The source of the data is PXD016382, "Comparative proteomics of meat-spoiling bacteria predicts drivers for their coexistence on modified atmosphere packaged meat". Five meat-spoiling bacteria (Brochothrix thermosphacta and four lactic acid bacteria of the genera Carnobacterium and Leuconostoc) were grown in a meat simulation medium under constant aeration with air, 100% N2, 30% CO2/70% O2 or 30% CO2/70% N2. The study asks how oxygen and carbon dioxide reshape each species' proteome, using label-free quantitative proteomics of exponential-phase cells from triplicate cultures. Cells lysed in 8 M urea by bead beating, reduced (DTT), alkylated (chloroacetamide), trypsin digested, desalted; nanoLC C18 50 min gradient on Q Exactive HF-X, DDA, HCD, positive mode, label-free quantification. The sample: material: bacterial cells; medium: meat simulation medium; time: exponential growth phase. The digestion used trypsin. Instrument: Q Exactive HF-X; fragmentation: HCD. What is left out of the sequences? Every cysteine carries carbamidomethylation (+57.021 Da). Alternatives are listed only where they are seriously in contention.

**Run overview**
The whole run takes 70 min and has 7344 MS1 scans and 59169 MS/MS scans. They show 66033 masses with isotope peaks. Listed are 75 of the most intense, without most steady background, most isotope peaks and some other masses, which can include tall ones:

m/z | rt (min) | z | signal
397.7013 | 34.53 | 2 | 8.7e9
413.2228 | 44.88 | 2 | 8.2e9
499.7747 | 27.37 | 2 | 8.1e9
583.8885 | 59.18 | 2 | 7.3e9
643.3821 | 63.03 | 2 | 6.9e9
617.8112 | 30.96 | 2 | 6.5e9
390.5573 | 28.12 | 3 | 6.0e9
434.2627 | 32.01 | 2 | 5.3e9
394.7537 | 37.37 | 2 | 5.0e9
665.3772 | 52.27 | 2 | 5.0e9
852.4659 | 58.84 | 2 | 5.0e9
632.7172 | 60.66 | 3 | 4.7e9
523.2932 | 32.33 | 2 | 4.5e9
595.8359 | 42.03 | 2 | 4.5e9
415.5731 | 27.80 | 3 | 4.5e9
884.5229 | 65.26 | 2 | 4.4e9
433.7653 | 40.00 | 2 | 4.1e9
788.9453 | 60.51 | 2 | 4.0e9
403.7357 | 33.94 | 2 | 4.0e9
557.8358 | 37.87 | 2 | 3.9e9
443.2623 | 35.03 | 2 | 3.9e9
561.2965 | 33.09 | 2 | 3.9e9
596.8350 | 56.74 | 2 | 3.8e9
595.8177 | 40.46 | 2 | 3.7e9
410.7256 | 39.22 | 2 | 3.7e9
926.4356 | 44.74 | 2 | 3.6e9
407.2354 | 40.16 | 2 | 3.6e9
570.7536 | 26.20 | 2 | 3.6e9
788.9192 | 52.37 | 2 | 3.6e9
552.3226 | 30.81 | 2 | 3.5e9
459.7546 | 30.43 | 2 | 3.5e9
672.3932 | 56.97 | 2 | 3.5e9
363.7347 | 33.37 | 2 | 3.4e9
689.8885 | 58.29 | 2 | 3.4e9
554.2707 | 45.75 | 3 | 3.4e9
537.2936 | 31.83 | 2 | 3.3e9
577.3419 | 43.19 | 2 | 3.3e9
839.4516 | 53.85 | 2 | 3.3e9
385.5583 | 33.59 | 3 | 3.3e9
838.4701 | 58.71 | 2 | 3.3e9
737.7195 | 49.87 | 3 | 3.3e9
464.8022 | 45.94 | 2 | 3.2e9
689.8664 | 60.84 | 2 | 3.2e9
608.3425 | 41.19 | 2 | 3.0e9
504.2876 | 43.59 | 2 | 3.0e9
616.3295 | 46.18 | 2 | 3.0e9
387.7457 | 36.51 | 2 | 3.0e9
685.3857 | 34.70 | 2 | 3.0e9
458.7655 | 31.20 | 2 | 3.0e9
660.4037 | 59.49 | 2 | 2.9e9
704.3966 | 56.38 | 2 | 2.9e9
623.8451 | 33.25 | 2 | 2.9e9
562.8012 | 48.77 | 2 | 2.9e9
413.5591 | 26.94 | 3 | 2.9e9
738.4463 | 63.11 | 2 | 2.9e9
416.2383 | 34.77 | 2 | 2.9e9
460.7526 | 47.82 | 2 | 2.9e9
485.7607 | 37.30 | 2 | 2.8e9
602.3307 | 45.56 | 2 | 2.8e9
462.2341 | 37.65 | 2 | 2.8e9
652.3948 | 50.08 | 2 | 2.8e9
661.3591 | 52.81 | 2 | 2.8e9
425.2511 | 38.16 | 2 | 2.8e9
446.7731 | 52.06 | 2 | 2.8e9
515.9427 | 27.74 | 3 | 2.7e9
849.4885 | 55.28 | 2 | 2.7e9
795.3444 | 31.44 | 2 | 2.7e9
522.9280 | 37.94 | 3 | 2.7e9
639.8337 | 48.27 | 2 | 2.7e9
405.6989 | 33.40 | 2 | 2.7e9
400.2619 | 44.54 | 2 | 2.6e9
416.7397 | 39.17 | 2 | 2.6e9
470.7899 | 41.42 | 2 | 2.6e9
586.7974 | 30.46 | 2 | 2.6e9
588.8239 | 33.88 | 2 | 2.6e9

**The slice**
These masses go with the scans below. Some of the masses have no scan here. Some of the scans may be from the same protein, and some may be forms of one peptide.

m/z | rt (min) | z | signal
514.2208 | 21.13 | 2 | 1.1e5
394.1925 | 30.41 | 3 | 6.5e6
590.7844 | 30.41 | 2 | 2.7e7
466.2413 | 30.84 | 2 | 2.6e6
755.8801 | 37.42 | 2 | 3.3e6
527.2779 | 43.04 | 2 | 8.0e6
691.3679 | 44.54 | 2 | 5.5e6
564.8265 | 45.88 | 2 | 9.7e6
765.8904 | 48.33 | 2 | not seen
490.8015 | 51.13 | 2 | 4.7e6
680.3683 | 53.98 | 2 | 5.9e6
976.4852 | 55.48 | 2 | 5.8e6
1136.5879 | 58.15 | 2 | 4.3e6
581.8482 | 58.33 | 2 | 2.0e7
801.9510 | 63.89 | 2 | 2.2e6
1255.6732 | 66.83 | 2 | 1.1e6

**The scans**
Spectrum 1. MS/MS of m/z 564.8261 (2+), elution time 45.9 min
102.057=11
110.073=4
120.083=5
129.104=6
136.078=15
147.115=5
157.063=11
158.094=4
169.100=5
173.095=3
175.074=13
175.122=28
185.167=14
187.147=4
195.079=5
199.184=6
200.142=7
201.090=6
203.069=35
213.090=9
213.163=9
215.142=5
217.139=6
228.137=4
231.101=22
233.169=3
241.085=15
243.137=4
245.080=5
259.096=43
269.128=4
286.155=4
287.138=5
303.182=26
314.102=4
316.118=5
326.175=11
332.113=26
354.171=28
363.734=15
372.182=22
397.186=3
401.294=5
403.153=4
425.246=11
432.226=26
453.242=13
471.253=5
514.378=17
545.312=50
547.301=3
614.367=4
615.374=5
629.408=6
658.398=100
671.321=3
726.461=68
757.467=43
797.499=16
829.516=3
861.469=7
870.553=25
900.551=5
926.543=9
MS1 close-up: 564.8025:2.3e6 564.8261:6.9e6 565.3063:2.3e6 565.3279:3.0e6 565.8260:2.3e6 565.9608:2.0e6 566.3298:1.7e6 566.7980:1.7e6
Match: EELVLIEQR (very high, 99%)
From: Ring-cleaving dioxygenase (CNY62_03530, A0A1D2LPZ3)
Interpreted peaks: 102.057 a1; 158.094 y1-NH3; 175.122 y1; 185.167 internal LV-CO; 213.163 internal LV; 215.142 internal EL-CO; 231.101 a2; 241.085 b2-H2O; 243.137 internal EL; 259.096 b2; 286.155 y2-NH3; 303.182 y2; 354.171 b3-H2O; 372.182 b3; 432.226 y3; 453.242 b4-H2O; 471.253 b4; 545.312 y4; 658.398 y5; 757.467 y6; 870.553 y7
Probably co-isolated: SDEAPDILIR, charge 2, m/z 564.81; its peaks: 203.069 b2; 332.113 b3; 401.294 y3; 403.153 b4; 514.378 y4; 629.408 y5; 726.461 y6; 797.499 y7; 926.543 y8

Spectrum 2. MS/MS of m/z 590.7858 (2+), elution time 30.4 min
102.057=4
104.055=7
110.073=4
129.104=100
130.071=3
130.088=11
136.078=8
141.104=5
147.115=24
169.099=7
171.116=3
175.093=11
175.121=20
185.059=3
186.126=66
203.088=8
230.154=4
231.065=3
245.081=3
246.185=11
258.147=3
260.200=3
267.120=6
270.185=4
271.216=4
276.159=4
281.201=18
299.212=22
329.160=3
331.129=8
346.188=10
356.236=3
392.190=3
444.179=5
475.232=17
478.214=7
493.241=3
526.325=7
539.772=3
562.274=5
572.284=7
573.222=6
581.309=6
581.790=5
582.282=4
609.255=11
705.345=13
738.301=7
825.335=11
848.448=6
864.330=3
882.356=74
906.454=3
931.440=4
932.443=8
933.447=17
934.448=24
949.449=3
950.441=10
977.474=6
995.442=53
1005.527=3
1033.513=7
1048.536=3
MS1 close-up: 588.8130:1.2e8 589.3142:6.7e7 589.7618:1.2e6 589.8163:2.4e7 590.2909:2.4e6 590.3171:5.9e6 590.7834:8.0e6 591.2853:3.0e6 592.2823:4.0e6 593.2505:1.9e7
Match: GKIGSEMGMDR (very high, 99%)
From: Uridylate kinase (pyrH, A0A1D2LKR8)
Interpreted peaks: 102.057 imm E; 104.055 imm M; 169.099 b2-NH3; 171.116 internal IG; 175.121 y1; 186.126 b2; 258.147 internal IGS; 271.216 a3; 281.201 b3-H2O; 299.212 b3; 356.236 b4; 478.214 y4; 562.274 y10++; 609.255 y5; 738.301 y6; 825.335 y7; 882.356 y8; 995.442 y9

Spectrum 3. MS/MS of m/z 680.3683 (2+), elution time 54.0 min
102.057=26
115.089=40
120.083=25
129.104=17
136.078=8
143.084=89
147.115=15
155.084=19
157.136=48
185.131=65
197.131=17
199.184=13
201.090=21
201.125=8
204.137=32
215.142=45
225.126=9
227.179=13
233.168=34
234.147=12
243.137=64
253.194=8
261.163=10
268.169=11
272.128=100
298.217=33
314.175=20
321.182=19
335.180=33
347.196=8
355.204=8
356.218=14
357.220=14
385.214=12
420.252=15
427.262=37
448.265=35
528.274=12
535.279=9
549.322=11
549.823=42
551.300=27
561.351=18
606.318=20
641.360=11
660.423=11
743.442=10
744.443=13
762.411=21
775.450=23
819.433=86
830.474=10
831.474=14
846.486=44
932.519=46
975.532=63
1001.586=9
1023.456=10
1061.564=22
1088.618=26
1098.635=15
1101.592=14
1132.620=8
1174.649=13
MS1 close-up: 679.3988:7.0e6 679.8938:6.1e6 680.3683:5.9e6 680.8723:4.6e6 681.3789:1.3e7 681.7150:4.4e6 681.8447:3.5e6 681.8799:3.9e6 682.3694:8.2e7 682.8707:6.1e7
Match: AAEIEADVILMGK (high, 90%)
From: Uridylate kinase (pyrH, A0A1D2LKR8)
Interpreted peaks: 102.057 imm E; 115.089 a2; 129.104 y1-H2O; 143.084 b2; 147.115 y1; 204.137 y2; 272.128 b3; 314.175 internal AEI; 335.180 y3; 357.220 a4; 385.214 b4; 448.265 y4; 561.351 y5; 660.423 y6; 775.450 y7; 846.486 y8; 975.532 y9; 1088.618 y10
Probably co-isolated: AILELGGVADVSSK, charge 2, m/z 679.89; its peaks: 185.131 b2; 234.147 y2; 298.217 b3; 321.182 y3; 420.252 y4; 427.262 b4; 535.279 y5; 606.318 y6; 762.411 y8; 819.433 y9; 932.519 y10; 1061.564 y11; 1174.649 y12

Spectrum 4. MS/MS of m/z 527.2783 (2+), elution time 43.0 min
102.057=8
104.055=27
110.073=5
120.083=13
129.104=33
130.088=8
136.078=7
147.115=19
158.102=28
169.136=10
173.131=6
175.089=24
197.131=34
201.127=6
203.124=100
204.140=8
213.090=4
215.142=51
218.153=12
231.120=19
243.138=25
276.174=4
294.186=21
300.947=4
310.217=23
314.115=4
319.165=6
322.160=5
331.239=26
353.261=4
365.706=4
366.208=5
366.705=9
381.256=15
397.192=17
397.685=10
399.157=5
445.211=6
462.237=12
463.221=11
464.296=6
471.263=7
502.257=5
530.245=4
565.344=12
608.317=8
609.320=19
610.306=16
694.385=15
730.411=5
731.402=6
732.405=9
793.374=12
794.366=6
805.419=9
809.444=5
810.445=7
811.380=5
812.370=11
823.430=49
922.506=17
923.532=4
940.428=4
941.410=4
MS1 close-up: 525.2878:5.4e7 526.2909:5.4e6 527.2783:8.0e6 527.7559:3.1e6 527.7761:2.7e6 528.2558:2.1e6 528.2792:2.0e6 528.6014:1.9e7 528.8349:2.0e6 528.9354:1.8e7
Match: MVEETGIFK (very high, 99%)
From: Nitrogen-regulated PII-like regulator protein (glnK, A0A1D2LXF0)
Interpreted peaks: 102.057 imm E; 104.055 imm M; 120.083 imm F; 129.104 y1-H2O; 130.088 y1-NH3; 147.115 y1; 203.124 a2; 231.120 b2; 276.174 y2-H2O; 294.186 y2; 464.296 y4; 565.344 y5; 694.385 y6; 805.419 y7-H2O; 823.430 y7; 922.506 y8

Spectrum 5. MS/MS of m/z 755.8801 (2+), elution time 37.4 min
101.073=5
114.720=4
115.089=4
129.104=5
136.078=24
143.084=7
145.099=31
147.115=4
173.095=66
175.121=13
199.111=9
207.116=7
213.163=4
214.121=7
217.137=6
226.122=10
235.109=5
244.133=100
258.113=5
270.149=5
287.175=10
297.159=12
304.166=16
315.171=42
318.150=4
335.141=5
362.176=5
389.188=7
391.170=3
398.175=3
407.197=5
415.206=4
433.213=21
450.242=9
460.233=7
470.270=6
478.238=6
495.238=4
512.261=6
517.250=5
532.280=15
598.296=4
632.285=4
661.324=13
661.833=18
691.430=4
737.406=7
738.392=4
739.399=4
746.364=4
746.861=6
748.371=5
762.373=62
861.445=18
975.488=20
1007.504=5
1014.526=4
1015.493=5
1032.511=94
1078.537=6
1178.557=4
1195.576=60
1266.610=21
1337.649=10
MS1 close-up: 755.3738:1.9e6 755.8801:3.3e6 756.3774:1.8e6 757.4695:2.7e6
Match: unassigned

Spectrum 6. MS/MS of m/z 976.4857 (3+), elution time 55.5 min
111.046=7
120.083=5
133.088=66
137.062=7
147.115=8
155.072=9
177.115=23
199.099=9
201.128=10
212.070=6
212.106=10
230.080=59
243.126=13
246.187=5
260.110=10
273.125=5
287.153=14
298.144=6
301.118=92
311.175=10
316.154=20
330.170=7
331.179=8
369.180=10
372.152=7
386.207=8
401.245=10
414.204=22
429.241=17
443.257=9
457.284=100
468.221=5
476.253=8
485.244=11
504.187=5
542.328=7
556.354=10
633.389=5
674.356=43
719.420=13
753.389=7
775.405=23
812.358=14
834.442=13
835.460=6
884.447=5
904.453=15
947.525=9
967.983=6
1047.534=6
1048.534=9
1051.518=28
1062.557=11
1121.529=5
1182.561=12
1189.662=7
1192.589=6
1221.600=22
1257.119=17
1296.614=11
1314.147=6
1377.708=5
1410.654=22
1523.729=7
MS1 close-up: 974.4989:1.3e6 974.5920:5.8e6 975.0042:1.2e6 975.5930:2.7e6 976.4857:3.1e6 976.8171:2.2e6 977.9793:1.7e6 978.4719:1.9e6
Match: none found

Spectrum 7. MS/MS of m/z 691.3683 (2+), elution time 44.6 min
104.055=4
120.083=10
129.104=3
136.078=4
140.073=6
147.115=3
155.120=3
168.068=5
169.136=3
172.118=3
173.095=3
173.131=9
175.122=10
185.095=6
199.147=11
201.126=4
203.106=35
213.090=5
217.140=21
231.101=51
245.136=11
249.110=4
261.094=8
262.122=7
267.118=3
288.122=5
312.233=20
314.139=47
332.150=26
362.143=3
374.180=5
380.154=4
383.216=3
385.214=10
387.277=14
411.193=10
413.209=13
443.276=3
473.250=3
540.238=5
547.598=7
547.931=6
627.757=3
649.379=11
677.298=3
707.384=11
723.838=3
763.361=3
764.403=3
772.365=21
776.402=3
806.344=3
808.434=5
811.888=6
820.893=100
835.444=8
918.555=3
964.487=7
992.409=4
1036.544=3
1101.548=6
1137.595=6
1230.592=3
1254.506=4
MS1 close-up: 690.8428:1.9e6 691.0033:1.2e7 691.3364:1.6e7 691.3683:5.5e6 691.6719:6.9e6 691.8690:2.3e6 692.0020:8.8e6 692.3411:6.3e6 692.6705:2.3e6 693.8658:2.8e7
Match: MLTDLTPQTAYK (high, 90%)
From: HD domain-containing protein (BTBSAS_60087, A0A1D2L385)
Interpreted peaks: 104.055 imm M; 129.104 y1-H2O; 136.078 imm Y; 147.115 y1; 217.140 a2; 245.136 b2; 707.384 y6; 808.434 y7; 1036.544 y9; 1137.595 y10
Probably co-isolated: TETVPPTDEHEADFDIVR, charge 3, m/z 691.00; its peaks: 175.122 y1; 231.101 b2; 332.150 b3; 387.277 y3; 649.379 y5; 764.403 y6; 835.444 y7; 964.487 y8; 1101.548 y9; 1230.592 y10

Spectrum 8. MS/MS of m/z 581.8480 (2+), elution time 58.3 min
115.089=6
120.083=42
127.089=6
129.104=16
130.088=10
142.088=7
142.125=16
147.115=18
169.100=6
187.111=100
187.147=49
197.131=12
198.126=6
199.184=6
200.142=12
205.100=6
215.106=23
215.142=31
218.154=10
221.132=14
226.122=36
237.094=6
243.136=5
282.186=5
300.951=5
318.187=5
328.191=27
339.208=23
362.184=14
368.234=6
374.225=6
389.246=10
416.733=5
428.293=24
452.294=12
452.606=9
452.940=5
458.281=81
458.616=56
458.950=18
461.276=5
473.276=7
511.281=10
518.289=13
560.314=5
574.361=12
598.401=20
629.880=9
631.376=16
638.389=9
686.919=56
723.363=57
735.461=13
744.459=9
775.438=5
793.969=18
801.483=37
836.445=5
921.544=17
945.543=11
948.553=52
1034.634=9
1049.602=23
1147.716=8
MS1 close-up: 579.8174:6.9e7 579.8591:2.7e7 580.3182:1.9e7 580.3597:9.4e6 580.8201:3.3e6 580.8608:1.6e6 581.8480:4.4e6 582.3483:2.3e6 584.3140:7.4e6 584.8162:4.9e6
Match: ITFGLIELEK (very high, 99%)
From: HD domain-containing protein (BTBSAS_60087, A0A1D2L385)
Interpreted peaks: 120.083 imm F; 129.104 y1-H2O; 130.088 y1-NH3; 147.115 y1; 187.147 a2; 197.131 b2-H2O; 215.142 b2; 318.187 internal FGL; 389.246 y3; 518.289 y4; 631.376 y5; 744.459 y6; 801.483 y7; 948.553 y8; 1049.602 y9

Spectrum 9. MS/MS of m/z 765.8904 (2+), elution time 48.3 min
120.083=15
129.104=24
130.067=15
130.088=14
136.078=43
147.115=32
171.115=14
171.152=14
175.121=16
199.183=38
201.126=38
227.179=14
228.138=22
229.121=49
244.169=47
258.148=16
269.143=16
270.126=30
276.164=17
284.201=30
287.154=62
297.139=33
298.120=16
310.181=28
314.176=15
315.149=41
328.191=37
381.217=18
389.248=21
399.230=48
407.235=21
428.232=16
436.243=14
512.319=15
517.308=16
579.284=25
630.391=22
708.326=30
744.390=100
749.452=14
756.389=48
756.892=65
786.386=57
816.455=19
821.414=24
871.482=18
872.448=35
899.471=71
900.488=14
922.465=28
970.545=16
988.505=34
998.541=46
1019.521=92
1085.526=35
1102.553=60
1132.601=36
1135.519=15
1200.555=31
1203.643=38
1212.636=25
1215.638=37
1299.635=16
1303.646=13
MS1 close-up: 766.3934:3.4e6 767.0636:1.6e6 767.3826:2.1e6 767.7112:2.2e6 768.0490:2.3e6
Match: QWINGDADLQLEK via the M+1 peak (high, 90%)
From: HD domain-containing protein (BTBSAS_60087, A0A1D2L385)
Interpreted peaks: 129.104 y1-H2O; 130.088 y1-NH3; 147.115 y1; 258.148 y2-H2O; 287.154 a2; 297.139 b2-H2O; 298.120 b2-NH3; 315.149 b2; 389.248 y3; 428.232 b3; 517.308 y4; 630.391 y5; 756.389 precursor-H2O++; 756.892 precursor-H2O++ M+1; 816.455 y7; 988.505 y9; 1085.526 y10-NH3; 1102.553 y10; 1215.638 y11

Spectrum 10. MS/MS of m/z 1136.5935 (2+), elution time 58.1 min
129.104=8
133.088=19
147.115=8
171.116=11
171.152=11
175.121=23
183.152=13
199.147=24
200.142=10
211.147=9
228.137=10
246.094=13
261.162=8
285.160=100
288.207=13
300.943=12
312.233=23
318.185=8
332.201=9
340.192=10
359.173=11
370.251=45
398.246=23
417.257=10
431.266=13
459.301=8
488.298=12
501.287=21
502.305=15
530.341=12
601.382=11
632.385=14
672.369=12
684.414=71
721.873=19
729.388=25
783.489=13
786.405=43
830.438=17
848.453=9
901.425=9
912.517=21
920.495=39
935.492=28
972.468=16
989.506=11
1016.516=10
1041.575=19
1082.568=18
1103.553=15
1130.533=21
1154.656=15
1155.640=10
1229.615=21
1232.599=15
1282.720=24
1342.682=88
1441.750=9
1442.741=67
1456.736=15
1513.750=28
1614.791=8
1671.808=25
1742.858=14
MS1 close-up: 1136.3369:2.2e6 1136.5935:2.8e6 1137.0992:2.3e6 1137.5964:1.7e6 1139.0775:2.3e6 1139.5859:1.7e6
Match: VVIFAAGTGNPYFSTDTTAALR (high, 90%)
From: Uridylate kinase (pyrH, A0A1D2LKR8)
Interpreted peaks: 171.152 a2; 175.121 y1; 199.147 b2; 288.207 y2; 312.233 b3; 332.201 internal IFA; 459.301 b4; 530.341 b5; 601.382 b6; 632.385 y6; 848.453 y8; 935.492 y9; 972.468 y19-NH3++; 1082.568 y10; 1342.682 y12; 1456.736 y13; 1513.750 y14; 1614.791 y15; 1671.808 y16; 1742.858 y17

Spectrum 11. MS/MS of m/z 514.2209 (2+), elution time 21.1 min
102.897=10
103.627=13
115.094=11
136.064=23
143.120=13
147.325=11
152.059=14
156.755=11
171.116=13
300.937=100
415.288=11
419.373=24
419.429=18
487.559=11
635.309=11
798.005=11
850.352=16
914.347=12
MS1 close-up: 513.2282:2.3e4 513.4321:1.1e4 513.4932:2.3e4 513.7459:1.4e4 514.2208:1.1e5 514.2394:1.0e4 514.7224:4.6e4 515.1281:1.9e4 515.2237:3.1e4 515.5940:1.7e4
Match: IGSEM(ox)GM(ox)DR (high, 90%)
From: Uridylate kinase (pyrH, A0A1D2LKR8)
Interpreted peaks: 143.120 a2; 171.116 b2; 914.347 y8

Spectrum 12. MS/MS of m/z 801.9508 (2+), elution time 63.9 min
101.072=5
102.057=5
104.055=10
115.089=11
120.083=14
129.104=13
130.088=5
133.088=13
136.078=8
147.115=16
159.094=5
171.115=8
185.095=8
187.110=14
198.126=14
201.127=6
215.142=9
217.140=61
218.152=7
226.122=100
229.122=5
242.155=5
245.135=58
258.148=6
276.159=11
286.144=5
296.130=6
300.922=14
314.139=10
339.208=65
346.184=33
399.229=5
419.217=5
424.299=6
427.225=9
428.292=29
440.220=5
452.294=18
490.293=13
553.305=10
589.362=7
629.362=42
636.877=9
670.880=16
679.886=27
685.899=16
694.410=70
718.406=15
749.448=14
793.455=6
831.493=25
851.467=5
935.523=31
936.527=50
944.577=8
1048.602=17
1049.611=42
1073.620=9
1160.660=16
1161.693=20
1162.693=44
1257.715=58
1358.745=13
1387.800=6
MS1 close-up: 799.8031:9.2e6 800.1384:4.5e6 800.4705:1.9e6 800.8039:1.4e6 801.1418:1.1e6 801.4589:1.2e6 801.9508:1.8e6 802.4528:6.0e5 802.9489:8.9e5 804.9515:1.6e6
Match: MLTPSEILEVTIEK (very high, 99%)
From: Formate-nitrite transporter (BTBSAS_40026, A0A1D2K3D2)
Interpreted peaks: 102.057 imm E; 104.055 imm M; 129.104 y1-H2O; 130.088 y1-NH3; 147.115 y1; 217.140 a2; 245.135 b2; 258.148 y2-H2O; 276.159 y2; 286.144 internal TPS; 296.130 internal PSE-H2O; 314.139 internal PSE; 346.184 b3; 399.229 internal LTPS; 427.225 internal PSEI; 490.293 y4; 589.362 y5; 629.362 y11++; 670.880 y12-H2O++; 679.886 y12++; 718.406 y6; 831.493 y7; 944.577 y8; 1073.620 y9; 1160.660 y10; 1257.715 y11; 1358.745 y12

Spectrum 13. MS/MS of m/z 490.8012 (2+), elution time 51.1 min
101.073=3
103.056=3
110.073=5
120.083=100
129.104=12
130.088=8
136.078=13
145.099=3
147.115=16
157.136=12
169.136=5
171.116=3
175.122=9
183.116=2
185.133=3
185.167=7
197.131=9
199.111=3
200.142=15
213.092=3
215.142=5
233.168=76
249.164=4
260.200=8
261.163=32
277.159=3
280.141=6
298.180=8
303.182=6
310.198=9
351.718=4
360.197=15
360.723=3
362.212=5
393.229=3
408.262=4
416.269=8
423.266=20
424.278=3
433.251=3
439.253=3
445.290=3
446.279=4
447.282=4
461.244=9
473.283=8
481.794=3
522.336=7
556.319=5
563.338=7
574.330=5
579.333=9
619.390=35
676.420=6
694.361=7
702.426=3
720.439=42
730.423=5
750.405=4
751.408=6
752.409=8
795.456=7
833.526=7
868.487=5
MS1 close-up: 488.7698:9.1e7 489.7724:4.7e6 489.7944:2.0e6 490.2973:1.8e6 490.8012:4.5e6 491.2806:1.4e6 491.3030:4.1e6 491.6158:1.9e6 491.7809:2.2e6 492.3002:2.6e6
Match: FLTPVYLK (very high, 99%)
From: Spermidine/putrescine ABC transporter permease (potB, A0A1D2LC43)
Interpreted peaks: 120.083 imm F; 129.104 y1-H2O; 130.088 y1-NH3; 136.078 imm Y; 147.115 y1; 169.136 internal PV-CO; 171.116 internal TP-CO; 197.131 internal PV; 199.111 internal TP; 215.142 internal LT; 233.168 a2; 249.164 internal YL-CO; 260.200 y2; 261.163 b2; 277.159 internal YL; 298.180 internal TPV; 310.198 y5++; 351.718 y6-H2O++; 360.197 internal PVY; 360.723 y6++; 362.212 b3; 408.262 y7-H2O++; 423.266 y3; 461.244 internal TPVY; 473.283 internal PVYL; 481.794 precursor-H2O++; 522.336 y4; 619.390 y5; 702.426 y6-H2O; 720.439 y6; 833.526 y7

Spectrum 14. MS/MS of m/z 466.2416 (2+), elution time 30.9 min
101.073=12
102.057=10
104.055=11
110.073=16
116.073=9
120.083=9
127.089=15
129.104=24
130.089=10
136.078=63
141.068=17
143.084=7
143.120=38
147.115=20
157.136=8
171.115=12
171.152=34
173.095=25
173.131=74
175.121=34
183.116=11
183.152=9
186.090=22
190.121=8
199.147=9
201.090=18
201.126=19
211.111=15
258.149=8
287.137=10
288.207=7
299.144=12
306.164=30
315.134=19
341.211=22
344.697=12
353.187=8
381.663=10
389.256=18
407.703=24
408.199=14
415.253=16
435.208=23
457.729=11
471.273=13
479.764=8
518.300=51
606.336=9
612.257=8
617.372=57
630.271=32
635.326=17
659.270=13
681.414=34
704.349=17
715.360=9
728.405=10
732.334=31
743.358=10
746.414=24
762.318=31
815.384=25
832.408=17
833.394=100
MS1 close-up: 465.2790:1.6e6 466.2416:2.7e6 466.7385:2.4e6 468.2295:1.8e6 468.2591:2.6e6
Match: VQS(-h2o)SIEMR (high, 85%)
From: Uridylate kinase (pyrH, A0A1D2LKR8)
Interpreted peaks: 101.073 imm Q; 102.057 imm E; 104.055 imm M; 175.121 y1; 211.111 b2-NH3; 306.164 y2; 407.703 y7-H2O++; 408.199 y7-NH3++; 435.208 y3; 457.729 precursor-NH3++; 635.326 y5; 704.349 y6; 815.384 y7-NH3; 832.408 y7

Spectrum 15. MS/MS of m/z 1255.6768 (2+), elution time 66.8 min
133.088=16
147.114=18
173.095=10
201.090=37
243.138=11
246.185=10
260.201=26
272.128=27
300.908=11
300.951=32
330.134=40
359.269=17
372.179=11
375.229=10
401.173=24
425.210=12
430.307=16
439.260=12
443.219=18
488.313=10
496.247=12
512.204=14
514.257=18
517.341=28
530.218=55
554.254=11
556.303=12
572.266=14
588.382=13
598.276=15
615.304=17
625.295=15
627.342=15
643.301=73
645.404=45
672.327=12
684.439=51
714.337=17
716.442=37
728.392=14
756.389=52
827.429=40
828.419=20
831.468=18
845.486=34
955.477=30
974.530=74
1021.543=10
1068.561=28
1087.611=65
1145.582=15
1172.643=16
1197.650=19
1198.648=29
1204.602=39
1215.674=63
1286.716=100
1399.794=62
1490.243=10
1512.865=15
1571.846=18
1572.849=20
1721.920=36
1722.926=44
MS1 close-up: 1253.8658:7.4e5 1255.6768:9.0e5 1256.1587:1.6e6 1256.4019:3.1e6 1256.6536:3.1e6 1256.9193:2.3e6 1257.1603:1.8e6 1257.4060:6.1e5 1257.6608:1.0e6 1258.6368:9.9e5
Match: none found

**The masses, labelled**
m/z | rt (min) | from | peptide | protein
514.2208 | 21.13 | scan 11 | IGSEM(ox)GM(ox)DR | pyrH
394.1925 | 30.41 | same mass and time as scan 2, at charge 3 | GKIGSEMGMDR | pyrH
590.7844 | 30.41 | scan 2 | GKIGSEMGMDR | pyrH
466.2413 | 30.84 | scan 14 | VQS(-h2o)SIEMR | pyrH
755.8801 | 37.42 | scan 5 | unknown | -
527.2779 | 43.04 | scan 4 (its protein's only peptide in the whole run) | MVEETGIFK | glnK (rests on one peptide)
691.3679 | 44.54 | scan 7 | MLTDLTPQTAYK | HD domain-containing protein (A0A1D2L385)
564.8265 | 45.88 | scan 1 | EELVLIEQR | Ring-cleaving dioxygenase (A0A1D2LPZ3)
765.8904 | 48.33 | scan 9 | QWINGDADLQLEK via the M+1 peak | HD domain-containing protein (A0A1D2L385)
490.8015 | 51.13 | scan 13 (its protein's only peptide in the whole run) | FLTPVYLK | potB (rests on one peptide)
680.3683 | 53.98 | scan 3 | AAEIEADVILMGK | pyrH
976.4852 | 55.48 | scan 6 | unknown | -
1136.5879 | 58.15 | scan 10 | VVIFAAGTGNPYFSTDTTAALR | pyrH
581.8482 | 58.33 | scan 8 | ITFGLIELEK | HD domain-containing protein (A0A1D2L385)
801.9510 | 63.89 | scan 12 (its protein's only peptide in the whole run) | MLTPSEILEVTIEK | Formate-nitrite transporter (A0A1D2K3D2) (rests on one peptide)
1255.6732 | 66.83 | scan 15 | unknown | -

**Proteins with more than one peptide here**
- Scans 2, 3, 10, 11 and 14: 5 peptides of Uridylate kinase (pyrH, A0A1D2LKR8). These scans cover residues 60-70, 101-108 and 128-162 of its 241 residues.
- Scans 7, 8 and 9: 3 peptides of HD domain-containing protein (BTBSAS_60087, A0A1D2L385). These scans cover residues 26-35, 98-110 and 254-265 of its 420 residues.